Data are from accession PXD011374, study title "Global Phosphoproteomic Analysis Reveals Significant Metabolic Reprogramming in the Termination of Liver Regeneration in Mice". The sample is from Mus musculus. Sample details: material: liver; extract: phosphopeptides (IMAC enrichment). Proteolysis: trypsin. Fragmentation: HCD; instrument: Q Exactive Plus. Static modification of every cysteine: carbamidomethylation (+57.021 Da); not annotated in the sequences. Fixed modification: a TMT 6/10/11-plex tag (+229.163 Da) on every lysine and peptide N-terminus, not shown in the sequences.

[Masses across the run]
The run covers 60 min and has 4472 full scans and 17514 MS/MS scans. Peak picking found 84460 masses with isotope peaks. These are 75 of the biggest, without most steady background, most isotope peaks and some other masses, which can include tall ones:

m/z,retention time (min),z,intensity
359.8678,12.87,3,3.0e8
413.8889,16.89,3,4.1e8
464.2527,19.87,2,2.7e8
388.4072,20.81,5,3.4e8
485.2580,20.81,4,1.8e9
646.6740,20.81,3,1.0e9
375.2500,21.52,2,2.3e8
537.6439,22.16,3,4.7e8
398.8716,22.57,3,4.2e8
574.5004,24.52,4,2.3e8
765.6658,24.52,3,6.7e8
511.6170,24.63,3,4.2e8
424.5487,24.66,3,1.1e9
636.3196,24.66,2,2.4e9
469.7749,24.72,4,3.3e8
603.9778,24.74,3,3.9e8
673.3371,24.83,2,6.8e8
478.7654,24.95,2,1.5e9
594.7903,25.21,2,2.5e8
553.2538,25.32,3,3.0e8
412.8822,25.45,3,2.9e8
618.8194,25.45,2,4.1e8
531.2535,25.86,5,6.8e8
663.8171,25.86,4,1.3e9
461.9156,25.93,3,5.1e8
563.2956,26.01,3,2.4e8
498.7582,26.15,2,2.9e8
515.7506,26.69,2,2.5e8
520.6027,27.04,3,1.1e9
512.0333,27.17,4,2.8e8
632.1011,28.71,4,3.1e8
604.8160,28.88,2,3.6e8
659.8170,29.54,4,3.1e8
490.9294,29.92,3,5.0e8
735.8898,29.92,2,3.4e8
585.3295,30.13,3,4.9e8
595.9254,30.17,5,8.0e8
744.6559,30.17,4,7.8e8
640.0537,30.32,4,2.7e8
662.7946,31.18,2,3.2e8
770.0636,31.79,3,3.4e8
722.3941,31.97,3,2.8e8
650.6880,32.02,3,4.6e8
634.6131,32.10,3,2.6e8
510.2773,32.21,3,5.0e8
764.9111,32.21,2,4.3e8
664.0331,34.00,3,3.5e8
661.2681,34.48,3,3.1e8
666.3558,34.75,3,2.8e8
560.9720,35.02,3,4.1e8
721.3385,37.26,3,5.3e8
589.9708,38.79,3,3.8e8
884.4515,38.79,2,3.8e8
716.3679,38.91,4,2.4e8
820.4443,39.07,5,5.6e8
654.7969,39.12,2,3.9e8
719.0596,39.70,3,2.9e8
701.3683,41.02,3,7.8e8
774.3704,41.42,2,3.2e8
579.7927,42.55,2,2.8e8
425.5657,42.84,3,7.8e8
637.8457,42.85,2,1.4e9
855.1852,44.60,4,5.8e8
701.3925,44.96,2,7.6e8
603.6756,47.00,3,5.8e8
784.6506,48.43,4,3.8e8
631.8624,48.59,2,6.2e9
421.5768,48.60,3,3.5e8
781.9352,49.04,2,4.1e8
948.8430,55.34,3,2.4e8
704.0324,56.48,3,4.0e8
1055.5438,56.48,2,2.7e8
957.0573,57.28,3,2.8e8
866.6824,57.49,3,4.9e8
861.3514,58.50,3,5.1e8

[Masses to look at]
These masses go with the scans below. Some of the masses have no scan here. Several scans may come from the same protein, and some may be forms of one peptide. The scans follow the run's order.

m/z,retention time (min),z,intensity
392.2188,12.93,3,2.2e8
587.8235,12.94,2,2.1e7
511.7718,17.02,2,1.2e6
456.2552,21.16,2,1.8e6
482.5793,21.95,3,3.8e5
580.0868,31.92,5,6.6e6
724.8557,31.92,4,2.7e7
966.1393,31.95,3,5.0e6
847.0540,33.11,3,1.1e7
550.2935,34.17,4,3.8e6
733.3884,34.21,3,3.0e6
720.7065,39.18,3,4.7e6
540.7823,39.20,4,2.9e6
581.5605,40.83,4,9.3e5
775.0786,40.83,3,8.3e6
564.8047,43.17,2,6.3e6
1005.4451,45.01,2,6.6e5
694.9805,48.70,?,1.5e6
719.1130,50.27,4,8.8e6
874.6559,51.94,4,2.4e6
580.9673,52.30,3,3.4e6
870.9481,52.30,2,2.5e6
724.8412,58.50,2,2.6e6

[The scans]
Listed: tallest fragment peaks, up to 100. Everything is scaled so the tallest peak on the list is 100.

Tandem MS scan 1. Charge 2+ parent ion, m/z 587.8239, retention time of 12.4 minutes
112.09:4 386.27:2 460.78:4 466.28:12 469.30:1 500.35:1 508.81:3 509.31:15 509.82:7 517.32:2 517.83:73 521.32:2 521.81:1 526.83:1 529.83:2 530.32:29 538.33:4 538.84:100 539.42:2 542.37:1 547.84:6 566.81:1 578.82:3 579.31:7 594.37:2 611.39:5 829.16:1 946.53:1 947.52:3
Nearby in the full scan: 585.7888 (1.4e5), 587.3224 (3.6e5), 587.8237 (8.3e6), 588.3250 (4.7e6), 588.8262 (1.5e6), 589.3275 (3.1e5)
What each peak is:
466.28: y4
386.27: b1
542.37: b2
611.39: b3-H3PO4
538.84: prec-H3PO4++
578.82: prec-H2O++
579.31: prec-NH3++
112.09: imm. R-NH3
Assignment: RRS(ph)PPPR
Confidence in the match: highly likely, 95%

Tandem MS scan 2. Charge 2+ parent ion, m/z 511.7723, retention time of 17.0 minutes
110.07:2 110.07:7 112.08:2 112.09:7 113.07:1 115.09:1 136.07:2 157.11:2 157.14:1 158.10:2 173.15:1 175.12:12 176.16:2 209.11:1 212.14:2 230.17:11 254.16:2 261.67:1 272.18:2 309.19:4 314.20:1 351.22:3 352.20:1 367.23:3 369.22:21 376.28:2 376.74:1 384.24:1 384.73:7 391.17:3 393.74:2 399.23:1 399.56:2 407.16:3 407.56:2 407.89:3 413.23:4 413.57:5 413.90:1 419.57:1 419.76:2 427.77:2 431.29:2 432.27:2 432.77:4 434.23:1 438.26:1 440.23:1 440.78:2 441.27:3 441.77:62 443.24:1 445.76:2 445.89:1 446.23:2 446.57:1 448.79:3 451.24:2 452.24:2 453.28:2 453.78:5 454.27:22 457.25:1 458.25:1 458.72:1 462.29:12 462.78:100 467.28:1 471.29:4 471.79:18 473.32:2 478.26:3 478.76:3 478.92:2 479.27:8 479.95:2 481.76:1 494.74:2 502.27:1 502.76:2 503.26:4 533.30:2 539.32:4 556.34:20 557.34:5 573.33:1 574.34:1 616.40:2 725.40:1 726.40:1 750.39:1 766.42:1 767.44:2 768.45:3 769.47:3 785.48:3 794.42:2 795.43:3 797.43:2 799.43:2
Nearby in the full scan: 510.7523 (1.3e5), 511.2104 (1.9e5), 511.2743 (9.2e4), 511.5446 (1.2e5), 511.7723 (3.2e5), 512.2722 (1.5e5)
What each peak is: nothing assigned
Assignment: not identified

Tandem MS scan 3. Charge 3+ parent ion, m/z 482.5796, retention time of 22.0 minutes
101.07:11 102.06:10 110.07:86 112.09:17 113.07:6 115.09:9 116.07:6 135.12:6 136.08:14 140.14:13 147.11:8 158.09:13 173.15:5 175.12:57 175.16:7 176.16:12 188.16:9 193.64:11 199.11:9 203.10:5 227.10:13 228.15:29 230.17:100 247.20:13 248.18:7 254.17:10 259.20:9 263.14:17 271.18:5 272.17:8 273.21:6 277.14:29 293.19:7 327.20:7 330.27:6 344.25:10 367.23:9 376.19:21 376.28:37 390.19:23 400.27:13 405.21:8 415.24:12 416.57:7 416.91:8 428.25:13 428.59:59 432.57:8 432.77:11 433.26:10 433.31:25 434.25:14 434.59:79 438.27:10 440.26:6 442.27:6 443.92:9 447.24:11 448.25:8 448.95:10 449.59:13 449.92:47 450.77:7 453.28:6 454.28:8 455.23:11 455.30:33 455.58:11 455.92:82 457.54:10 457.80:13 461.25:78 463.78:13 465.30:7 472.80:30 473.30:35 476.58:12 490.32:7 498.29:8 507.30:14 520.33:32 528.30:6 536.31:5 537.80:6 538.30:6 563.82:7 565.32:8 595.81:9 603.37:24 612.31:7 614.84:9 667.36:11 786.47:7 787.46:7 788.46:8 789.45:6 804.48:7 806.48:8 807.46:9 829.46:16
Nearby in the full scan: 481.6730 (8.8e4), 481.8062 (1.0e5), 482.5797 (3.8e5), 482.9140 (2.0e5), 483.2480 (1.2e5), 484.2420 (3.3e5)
What each peak is:
376.28: y1
520.33: y3
667.36: y4
447.24: y6++
193.64: b1++
277.14: b2++
390.19: b4++
603.37: y4-CH4SO
829.46: y6-CH4SO
415.24: y6-CH4SO++
455.30: b2-H3PO4
228.15: b2-H3PO4++
449.92: prec-H3PO4+++
461.25: prec-CH4SO+++
476.58: prec-H2O+++
102.06: imm. E
112.09: imm. R-NH3
230.17: whole tag
Assignment: RS(ph)PEM(ox)SGK
Confidence in the match: almost certain, 98%

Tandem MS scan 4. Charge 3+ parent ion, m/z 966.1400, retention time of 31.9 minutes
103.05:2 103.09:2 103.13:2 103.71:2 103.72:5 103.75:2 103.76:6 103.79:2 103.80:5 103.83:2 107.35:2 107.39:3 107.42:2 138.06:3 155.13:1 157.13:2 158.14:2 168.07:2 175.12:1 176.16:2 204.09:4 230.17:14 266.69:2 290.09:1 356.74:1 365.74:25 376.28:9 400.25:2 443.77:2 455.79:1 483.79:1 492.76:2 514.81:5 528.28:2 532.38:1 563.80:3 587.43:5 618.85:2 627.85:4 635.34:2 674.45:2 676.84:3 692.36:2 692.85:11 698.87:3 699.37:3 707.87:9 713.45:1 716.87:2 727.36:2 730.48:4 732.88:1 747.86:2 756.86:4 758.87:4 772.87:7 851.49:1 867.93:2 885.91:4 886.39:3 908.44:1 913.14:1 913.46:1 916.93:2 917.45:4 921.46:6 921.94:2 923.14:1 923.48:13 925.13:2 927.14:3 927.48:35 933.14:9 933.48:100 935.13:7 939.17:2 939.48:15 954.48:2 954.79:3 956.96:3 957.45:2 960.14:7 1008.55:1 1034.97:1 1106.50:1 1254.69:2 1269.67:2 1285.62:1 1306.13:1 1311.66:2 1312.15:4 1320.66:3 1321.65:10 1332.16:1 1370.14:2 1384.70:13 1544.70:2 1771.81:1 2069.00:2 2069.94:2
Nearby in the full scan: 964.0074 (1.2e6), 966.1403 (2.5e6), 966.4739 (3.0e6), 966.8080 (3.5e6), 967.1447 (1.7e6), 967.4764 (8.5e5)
What each peak is:
376.28: y1
532.38: y2
266.69: y2++
730.48: y4
365.74: y4++
492.76: y6++
528.28: y7++
563.80: y8++
676.84: y10++
756.86: y11++
587.43: b1
674.45: b2
483.79: b4++
1269.67: b7
635.34: b7++
1384.70: b8
692.85: b8++
772.87: b9++
885.91: b11++
956.96: b13++
713.45: y4-NH3
356.74: y4-H2O++
400.25: y5-H3PO4++
443.77: y6-H3PO4++
514.81: y8-H3PO4++
1254.69: y10-H3PO4
627.85: y10-H3PO4++
707.87: y11-H3PO4++
747.86: y11-H2O++
916.93: y15-H3PO4++
1106.50: y18-H3PO4++
1034.97: b15-H3PO4++
933.48: prec-H3PO4+++
960.14: prec-H2O+++
230.17: whole tag
Assignment: KSYESSEDCPEAASS(ph)PTRK
Confidence in the match: highly likely, 95%

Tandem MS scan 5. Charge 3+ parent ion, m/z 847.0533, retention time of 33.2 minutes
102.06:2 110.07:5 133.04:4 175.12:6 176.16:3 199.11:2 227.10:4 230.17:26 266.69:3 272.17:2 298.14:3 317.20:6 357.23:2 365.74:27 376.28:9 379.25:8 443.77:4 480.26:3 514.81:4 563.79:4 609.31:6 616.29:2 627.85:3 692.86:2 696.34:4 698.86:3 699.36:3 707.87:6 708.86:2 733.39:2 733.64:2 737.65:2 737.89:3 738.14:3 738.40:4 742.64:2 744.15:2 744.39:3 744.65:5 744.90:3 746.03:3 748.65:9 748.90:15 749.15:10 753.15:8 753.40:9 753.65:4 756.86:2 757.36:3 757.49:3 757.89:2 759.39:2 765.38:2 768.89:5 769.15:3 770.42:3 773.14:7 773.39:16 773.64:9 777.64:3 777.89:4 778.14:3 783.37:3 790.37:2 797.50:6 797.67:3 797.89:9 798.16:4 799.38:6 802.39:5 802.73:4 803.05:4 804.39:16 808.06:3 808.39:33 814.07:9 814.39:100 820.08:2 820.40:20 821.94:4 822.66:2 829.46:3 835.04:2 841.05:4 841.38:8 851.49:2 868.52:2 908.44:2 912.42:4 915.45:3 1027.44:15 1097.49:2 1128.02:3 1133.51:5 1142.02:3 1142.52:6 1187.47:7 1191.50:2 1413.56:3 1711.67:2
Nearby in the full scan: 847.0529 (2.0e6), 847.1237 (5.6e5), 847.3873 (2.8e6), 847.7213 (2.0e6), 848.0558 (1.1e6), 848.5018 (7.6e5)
Relative to scan 4, the neutral mass is about 357.26 Da lighter. The peaks in common include that scan's y1, y2++, y4++, y8++ and y11++. Shifted by that mass: scan 4's b2 to 317.20 (b1 here), b7 to 912.42 (b6 here), b8 to 1027.44 (b7 here).
What each peak is:
376.28: y1
266.69: y2++
365.74: y4++
563.79: y8++
756.86: y11++
317.20: b1
480.26: b2
609.31: b3
696.34: b4
783.37: b5
912.42: b6
1027.44: b7
1187.47: b8
1413.56: b10
357.23: y4-NH3++
443.77: y6-H3PO4++
514.81: y8-H3PO4++
627.85: y10-H3PO4++
707.87: y11-H3PO4++
765.38: y12-H3PO4++
814.39: prec-H3PO4+++
841.05: prec-H2O+++
841.38: prec-NH3+++
298.14: int. PEA
102.06: imm. E
133.04: imm. C(cam)
230.17: whole tag
757.36: y11++ iso1
Assignment: SYESSEDCPEAASS(ph)PTRK
Confidence in the match: more likely than not, 80%
Other candidates: SYESSEDCPEAAS(ph)SPTRK (less likely, 20%)
Same sequence; the site is what is uncertain.

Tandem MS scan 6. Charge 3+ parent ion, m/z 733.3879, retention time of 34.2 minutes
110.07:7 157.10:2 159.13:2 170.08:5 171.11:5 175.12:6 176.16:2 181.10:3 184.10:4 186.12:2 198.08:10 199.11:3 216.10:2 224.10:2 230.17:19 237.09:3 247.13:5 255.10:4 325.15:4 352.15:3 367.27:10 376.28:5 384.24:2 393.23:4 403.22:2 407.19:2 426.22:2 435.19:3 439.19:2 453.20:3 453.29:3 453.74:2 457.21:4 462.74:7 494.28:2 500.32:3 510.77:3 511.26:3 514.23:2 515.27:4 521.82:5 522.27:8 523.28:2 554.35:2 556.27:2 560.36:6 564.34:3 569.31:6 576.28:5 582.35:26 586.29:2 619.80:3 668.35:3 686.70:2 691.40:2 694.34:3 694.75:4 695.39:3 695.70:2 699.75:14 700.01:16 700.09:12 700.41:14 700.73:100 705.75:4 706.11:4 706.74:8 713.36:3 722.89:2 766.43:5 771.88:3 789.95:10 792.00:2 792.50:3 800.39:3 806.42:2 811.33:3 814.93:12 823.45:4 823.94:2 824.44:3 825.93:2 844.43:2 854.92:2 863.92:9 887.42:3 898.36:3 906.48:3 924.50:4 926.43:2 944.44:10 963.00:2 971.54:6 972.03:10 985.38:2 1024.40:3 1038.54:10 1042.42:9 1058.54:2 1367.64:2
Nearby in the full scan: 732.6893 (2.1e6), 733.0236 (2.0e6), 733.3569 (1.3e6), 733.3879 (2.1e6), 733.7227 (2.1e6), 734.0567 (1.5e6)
What each peak is:
376.28: y1
367.27: y2++
453.29: y4++
521.82: y5++
393.23: b1
789.95: y11-H3PO4++
1058.54: b8-H3PO4
1367.64: b11-H3PO4
494.28: a2
700.73: prec-H3PO4+++
110.07: imm. H
230.17: whole tag
Assignment: YEPAAVS(ph)EHGDKK
Confidence in the match: almost certain, 99%

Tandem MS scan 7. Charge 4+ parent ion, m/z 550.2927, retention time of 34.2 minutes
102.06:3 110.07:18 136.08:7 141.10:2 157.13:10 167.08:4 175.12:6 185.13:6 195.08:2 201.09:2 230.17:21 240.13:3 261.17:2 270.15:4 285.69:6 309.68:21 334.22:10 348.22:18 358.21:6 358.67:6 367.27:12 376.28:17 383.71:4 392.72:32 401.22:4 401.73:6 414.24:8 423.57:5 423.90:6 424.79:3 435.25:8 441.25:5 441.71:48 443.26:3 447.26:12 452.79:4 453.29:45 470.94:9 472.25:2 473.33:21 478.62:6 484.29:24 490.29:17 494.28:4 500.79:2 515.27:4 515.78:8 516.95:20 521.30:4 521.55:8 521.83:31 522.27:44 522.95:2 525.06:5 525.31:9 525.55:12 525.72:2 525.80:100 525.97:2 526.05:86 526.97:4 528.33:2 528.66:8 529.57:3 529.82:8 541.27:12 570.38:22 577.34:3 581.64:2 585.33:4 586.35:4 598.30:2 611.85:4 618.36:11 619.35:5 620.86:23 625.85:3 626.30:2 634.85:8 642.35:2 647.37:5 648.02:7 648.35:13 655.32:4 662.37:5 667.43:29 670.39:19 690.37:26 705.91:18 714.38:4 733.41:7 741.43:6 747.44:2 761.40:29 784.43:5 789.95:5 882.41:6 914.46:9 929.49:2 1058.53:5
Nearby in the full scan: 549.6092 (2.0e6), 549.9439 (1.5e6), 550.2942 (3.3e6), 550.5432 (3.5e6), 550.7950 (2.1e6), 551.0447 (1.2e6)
Same neutral mass as scan 6, in a different charge state and at about the same time. Shared peaks include scan 6's y1, y2++, y4++ and y5++.
What each peak is:
376.28: y1
367.27: y2++
424.79: y3++
453.29: y4++
521.83: y5++
348.22: y5+++
586.35: y6++
522.27: b2
690.37: b4
761.40: b5
577.34: y6-H2O++
620.86: y7-H3PO4++
670.39: y8-H3PO4++
705.91: y9-H3PO4++
741.43: y10-H3PO4++
789.95: y11-H3PO4++
929.49: b7-H3PO4
1058.53: b8-H3PO4
598.30: b9-H3PO4++
494.28: a2
662.37: a4
733.41: a5
525.80: prec-H3PO4++++
240.13: int. PAA
102.06: imm. E
110.07: imm. H
136.08: imm. Y
230.17: whole tag
526.05: prec-H3PO4++++ iso1
Assignment: YEPAAVS(ph)EHGDKK
Confidence in the match: almost certain, 99%

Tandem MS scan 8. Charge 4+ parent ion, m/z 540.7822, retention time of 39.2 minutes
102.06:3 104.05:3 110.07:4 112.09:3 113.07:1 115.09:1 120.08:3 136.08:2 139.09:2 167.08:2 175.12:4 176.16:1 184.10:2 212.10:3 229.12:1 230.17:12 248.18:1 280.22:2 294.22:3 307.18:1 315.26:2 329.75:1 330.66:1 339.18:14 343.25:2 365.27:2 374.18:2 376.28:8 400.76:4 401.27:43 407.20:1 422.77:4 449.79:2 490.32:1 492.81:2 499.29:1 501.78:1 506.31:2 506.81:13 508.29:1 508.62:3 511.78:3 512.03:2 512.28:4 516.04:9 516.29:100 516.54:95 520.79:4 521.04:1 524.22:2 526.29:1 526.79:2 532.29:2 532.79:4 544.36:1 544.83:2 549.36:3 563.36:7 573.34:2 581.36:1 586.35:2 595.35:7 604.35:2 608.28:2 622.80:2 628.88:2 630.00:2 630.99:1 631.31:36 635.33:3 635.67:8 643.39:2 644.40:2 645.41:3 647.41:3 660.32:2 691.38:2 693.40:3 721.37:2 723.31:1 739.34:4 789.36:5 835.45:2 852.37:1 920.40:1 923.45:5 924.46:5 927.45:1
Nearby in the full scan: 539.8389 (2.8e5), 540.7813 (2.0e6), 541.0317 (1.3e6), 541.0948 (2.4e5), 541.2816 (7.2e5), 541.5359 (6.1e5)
What each peak is:
175.12: y1
294.22: b1++
401.27: b3++
449.79: b4++
506.81: b5++
563.36: b6++
628.88: b7++
693.40: b8++
407.20: y3-H3PO4
339.18: y5-H3PO4++
631.31: y10-H3PO4++
516.29: prec-H3PO4++++
212.10: int. PN
102.06: imm. E
104.05: imm. M
112.09: imm. R-NH3
136.08: imm. Y
230.17: whole tag
516.54: prec-H3PO4++++ iso1
Assignment: KVDPNLMENRYS(ph)R
Confidence in the match: almost certain, 99%

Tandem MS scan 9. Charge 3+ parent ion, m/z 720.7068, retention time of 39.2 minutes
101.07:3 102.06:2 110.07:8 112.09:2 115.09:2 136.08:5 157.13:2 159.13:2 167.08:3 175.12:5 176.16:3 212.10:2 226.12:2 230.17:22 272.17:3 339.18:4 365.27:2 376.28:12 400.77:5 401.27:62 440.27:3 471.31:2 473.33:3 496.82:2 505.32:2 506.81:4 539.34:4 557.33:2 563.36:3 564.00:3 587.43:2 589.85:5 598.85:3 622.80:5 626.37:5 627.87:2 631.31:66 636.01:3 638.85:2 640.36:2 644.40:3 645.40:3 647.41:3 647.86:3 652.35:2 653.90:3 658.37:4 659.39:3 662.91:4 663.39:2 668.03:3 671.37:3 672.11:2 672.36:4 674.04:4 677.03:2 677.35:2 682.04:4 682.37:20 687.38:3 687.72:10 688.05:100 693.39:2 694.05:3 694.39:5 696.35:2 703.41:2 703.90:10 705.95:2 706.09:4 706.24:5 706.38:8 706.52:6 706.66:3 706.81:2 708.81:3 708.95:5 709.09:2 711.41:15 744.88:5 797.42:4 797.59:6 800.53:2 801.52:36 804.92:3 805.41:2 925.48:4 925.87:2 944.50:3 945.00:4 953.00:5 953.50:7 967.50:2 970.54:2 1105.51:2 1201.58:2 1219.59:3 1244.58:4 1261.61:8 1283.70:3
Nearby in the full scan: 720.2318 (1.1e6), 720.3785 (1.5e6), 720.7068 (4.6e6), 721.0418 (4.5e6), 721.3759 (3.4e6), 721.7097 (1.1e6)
Same neutral mass as scan 8, at another charge and at about the same time. Recurring here: scan 8's b3++, b5++ and y1.
What each peak is:
175.12: y1
587.43: b1
801.52: b3
401.27: b3++
506.81: b5++
677.35: y5-H3PO4
339.18: y5-H3PO4++
1261.61: y10-H3PO4
631.31: y10-H3PO4++
688.05: prec-H3PO4+++
212.10: int. PN
102.06: imm. E
112.09: imm. R-NH3
136.08: imm. Y
230.17: whole tag
Assignment: KVDPNLMENRYS(ph)R
Confidence in the match: highly likely, 95%

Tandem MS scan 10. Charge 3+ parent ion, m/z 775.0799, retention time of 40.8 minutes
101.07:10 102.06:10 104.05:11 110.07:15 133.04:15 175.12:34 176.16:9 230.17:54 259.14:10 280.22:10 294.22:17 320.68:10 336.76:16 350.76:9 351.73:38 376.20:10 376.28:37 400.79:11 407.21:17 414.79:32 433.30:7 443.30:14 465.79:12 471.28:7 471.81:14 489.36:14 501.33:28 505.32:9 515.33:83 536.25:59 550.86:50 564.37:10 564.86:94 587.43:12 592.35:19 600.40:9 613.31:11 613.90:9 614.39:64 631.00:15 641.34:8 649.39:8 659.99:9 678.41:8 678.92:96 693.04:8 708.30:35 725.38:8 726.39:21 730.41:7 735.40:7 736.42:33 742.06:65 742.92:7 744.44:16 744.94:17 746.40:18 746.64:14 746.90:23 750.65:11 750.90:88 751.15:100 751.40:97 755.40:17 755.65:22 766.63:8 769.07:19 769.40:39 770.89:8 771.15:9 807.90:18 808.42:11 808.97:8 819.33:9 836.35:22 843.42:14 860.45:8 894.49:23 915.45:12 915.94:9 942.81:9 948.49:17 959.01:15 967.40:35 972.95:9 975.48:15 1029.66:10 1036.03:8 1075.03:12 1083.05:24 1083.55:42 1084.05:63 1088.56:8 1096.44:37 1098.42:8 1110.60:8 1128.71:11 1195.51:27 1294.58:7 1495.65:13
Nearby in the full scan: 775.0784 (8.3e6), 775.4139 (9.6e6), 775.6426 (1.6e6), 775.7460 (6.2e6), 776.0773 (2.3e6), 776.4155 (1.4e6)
What each peak is:
175.12: y1
407.21: y3
536.25: y4
708.30: y6
836.35: y7
967.40: y8
1096.44: y9
1195.51: y10
1294.58: y11
1495.65: y14
587.43: b1
294.22: b1++
350.76: b2++
414.79: b3++
443.30: b4++
471.81: b5++
1029.66: b6
515.33: b6++
1128.71: b7
564.86: b7++
614.39: b8++
678.92: b9++
744.44: b10++
894.49: b13++
959.01: b14++
259.14: y2-NH3
819.33: y7-NH3
769.07: prec-H2O+++
769.40: prec-NH3+++
101.07: imm. Q
102.06: imm. E
104.05: imm. M
230.17: whole tag
744.94: b10++ iso1
Assignment: KIQGGSVVEMQGDEMTR
Confidence in the match: almost certain, 99%

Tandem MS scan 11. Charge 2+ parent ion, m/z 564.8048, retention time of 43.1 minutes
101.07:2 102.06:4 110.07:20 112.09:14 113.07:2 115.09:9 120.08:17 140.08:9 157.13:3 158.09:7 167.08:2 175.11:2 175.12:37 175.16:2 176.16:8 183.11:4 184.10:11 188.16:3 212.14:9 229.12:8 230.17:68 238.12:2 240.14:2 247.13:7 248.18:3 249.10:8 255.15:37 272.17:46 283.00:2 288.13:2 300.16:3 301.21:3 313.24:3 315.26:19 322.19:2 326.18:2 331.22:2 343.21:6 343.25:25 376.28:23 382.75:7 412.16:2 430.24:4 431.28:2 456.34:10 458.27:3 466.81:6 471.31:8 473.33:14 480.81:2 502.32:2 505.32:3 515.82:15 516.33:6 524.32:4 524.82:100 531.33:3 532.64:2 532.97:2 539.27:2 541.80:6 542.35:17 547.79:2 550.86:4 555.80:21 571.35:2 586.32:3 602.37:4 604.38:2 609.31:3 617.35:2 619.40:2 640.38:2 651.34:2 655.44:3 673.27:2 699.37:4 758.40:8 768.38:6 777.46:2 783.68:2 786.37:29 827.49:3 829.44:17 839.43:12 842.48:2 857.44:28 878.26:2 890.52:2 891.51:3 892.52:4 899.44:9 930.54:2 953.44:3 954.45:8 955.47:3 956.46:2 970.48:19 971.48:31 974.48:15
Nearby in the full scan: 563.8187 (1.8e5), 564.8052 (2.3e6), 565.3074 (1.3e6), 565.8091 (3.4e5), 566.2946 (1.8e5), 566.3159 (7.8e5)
What each peak is:
175.12: y1
272.17: y2
343.21: y3
430.24: y4
673.27: y5
343.25: b1
456.34: b2
699.37: b3
857.44: b5
158.09: y1-NH3
255.15: y2-NH3
326.18: y3-NH3
768.38: b4-H2O
839.43: b5-H2O
315.26: a1
829.44: a5
515.82: prec-H3PO4++
555.80: prec-H2O++
112.09: imm. R-NH3
230.17: whole tag
Assignment: ILY(ph)SAPR
Confidence in the match: almost certain, 99%

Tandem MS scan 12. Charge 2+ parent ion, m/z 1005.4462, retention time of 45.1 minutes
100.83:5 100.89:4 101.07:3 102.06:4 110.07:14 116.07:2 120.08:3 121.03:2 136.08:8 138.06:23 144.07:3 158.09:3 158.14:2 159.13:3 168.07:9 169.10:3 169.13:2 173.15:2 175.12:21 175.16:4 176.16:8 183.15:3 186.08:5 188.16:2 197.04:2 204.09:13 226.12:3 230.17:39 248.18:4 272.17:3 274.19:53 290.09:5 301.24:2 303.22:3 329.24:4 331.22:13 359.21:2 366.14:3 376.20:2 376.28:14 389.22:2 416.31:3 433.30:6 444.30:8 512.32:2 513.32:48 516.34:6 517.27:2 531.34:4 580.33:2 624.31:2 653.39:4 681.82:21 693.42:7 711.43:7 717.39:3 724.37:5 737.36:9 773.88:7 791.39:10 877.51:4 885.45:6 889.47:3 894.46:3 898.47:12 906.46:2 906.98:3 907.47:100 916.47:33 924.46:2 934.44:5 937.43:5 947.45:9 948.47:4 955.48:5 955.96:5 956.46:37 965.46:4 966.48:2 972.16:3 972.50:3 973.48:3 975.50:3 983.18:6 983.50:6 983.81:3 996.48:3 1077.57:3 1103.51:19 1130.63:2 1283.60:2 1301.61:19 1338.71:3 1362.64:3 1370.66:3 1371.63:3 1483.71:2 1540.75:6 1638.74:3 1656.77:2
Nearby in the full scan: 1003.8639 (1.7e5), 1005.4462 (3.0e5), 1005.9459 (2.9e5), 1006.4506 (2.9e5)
What each peak is:
175.12: y1
274.19: y2
389.22: y3
517.27: y4
737.36: y6
937.43: y8
331.22: b1
444.30: b2
906.46: b6
158.09: y1-NH3
1103.51: y10-H3PO4
1301.61: y12-H3PO4
513.32: b3-H3PO4
711.43: b5-H3PO4
791.39: b5-H2O
1638.74: b13-H3PO4
303.22: a1
416.31: a2
956.46: prec-H3PO4++
101.07: imm. Q
102.06: imm. E
136.08: imm. Y
230.17: whole tag
Assignment: TLS(ph)PTPS(ph)AEGYQDVR
Confidence in the match: highly likely, 95%

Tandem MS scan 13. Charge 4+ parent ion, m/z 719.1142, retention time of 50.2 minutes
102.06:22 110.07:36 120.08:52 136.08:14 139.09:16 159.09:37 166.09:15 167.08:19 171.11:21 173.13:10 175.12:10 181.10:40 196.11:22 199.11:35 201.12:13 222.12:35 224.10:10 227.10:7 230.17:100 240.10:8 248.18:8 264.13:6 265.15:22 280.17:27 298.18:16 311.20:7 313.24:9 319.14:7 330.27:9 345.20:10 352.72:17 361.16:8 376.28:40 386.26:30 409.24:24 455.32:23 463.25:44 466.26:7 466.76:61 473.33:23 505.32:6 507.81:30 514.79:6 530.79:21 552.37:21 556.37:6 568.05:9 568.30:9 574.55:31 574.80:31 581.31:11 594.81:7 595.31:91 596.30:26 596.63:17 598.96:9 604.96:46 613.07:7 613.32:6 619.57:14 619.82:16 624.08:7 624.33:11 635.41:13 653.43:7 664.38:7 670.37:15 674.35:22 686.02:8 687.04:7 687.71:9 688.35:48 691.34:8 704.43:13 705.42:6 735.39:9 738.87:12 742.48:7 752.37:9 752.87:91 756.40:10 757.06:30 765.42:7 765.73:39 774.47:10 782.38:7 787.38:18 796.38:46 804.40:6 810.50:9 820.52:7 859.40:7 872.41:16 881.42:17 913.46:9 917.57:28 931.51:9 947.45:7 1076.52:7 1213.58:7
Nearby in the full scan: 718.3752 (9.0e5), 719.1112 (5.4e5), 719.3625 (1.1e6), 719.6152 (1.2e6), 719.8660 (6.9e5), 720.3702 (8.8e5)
What each peak is:
166.09: y1
265.15: y2
463.25: y4
917.57: y6
507.81: y7++
345.20: b1
409.24: b3++
466.76: b4++
530.79: b5++
595.31: b6++
688.35: b7++
752.87: b8++
796.38: b9++
804.40: b14+++
787.38: b9-H2O++
881.42: b11-H3PO4++
280.17: int. PTV-H2O
298.18: int. PTV
552.37: int. PPK
556.37: int. KPT
102.06: imm. E
120.08: imm. F
159.09: imm. W
230.17: whole tag
Assignment: DKDDQEWESTS(ph)PPKPTVF
Confidence in the match: more likely than not, 70%
Other candidates: DKDDQEWES(ph)TSPPKPTVF (less likely, 15%); DKDDQEWEST(ph)SPPKPTVF (less likely, 10%)
Same sequence; the site is what is uncertain.

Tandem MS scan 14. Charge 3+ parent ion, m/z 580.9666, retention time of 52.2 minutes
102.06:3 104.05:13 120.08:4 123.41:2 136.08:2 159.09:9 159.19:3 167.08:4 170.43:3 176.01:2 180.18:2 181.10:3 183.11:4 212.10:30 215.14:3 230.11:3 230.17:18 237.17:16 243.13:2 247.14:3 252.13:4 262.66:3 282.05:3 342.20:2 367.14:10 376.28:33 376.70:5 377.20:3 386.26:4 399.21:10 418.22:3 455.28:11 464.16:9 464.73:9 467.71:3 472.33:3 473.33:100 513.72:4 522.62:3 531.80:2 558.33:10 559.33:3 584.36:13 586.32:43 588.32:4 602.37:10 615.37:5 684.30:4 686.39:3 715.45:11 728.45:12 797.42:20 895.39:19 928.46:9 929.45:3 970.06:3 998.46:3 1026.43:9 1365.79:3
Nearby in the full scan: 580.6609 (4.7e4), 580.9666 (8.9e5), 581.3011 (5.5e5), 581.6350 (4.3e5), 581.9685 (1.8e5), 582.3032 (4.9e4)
What each peak is:
376.28: y1
473.33: y2
237.17: y2++
602.37: y3
715.45: y4
386.26: b2
684.30: b4
895.39: b6
1026.43: b7
584.36: y3-H2O
455.28: b3-H3PO4
586.32: b4-H3PO4
797.42: b6-H3PO4
928.46: b7-H3PO4
212.10: int. PN
215.14: int. LE-CO
243.13: int. LE
102.06: imm. E
104.05: imm. M
230.17: whole tag
Assignment: GVS(ph)MPNMLEPK
Confidence in the match: almost certain, 99%

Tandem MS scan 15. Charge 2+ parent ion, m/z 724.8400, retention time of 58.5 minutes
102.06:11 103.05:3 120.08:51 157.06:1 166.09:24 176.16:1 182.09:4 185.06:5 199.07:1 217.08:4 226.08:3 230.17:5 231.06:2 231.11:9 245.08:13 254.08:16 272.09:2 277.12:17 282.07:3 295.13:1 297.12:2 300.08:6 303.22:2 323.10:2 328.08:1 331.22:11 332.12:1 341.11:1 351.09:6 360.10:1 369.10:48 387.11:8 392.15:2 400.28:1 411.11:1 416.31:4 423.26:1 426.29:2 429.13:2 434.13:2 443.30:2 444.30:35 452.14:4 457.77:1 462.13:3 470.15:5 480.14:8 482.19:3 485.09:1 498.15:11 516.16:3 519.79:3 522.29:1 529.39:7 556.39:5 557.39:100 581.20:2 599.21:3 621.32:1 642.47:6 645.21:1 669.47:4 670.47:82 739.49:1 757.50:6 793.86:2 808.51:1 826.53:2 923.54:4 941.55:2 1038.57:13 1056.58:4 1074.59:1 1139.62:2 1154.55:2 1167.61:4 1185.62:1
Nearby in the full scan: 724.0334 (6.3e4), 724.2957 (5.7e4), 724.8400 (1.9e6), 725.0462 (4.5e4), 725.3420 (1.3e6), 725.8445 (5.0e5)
What each peak is:
166.09: y1
295.13: y2
331.22: b1
444.30: b2
557.39: b3
670.47: b4
757.50: b5
1154.55: b8
277.12: y2-H2O
392.15: y3-H2O
426.29: b2-H2O
739.49: b5-H2O
826.53: b6-H3PO4
941.55: b7-H3PO4
1056.58: b8-H3PO4
1185.62: b9-H3PO4
303.22: a1
416.31: a2
529.39: a3
642.47: a4
217.08: int. DE-CO
231.06: int. DD
245.08: int. DE
360.10: int. DDE
485.09: int. SS(ph)DD
102.06: imm. E
120.08: imm. F
230.17: whole tag
Assignment: TLLLSS(ph)DDEF
Confidence in the match: almost certain, 98%

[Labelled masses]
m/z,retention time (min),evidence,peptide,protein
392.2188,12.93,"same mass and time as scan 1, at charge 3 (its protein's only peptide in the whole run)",RRS(ph)PPPR,Srsf3 (rests on one peptide)
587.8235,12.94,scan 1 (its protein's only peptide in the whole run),RRS(ph)PPPR,Srsf3 (rests on one peptide)
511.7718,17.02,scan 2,not assigned,-
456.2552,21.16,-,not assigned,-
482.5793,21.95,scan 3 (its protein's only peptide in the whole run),RS(ph)PEM(ox)SGK,Rapgef1 (rests on one peptide)
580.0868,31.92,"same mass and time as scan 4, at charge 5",KSYESSEDCPEAASS(ph)PTRK,Alkbh5
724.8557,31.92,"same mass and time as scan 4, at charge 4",KSYESSEDCPEAASS(ph)PTRK,Alkbh5
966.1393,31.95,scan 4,KSYESSEDCPEAASS(ph)PTRK,Alkbh5
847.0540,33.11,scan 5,SYESSEDCPEAASS(ph)PTRK (site uncertain),Alkbh5
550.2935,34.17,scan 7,YEPAAVS(ph)EHGDKK,Atp1a1
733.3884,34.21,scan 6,YEPAAVS(ph)EHGDKK,Atp1a1
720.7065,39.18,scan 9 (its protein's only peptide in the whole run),KVDPNLMENRYS(ph)R,Pecam1 (rests on one peptide)
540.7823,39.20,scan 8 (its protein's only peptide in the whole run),KVDPNLMENRYS(ph)R,Pecam1 (rests on one peptide)
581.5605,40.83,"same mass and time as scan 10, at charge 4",KIQGGSVVEMQGDEMTR,Idh1
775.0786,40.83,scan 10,KIQGGSVVEMQGDEMTR,Idh1
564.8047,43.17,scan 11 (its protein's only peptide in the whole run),ILY(ph)SAPR,Cldn3 (rests on one peptide)
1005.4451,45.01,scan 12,TLS(ph)PTPS(ph)AEGYQDVR,Ablim1
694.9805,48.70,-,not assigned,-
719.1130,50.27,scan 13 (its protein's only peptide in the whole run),DKDDQEWESTS(ph)PPKPTVF (site uncertain),Dap (rests on one peptide)
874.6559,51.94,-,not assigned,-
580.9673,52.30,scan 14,GVS(ph)MPNMLEPK,Ablim1
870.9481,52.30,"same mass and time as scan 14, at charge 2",GVS(ph)MPNMLEPK,Ablim1
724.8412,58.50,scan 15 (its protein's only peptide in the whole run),TLLLSS(ph)DDEF,Tmem184b (rests on one peptide)

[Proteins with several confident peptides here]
- Scans 4 and 5: 2 peptides of RNA demethylase ALKBH5 (Alkbh5, Q3TSG4). These scans cover residues 371-389 of its 395 residues.
- Scans 12 and 14: 2 peptides of Actin-binding LIM protein 1 (Ablim1, Q8K4G5). These scans cover residues 473-487 and 787-797 of its 861 residues.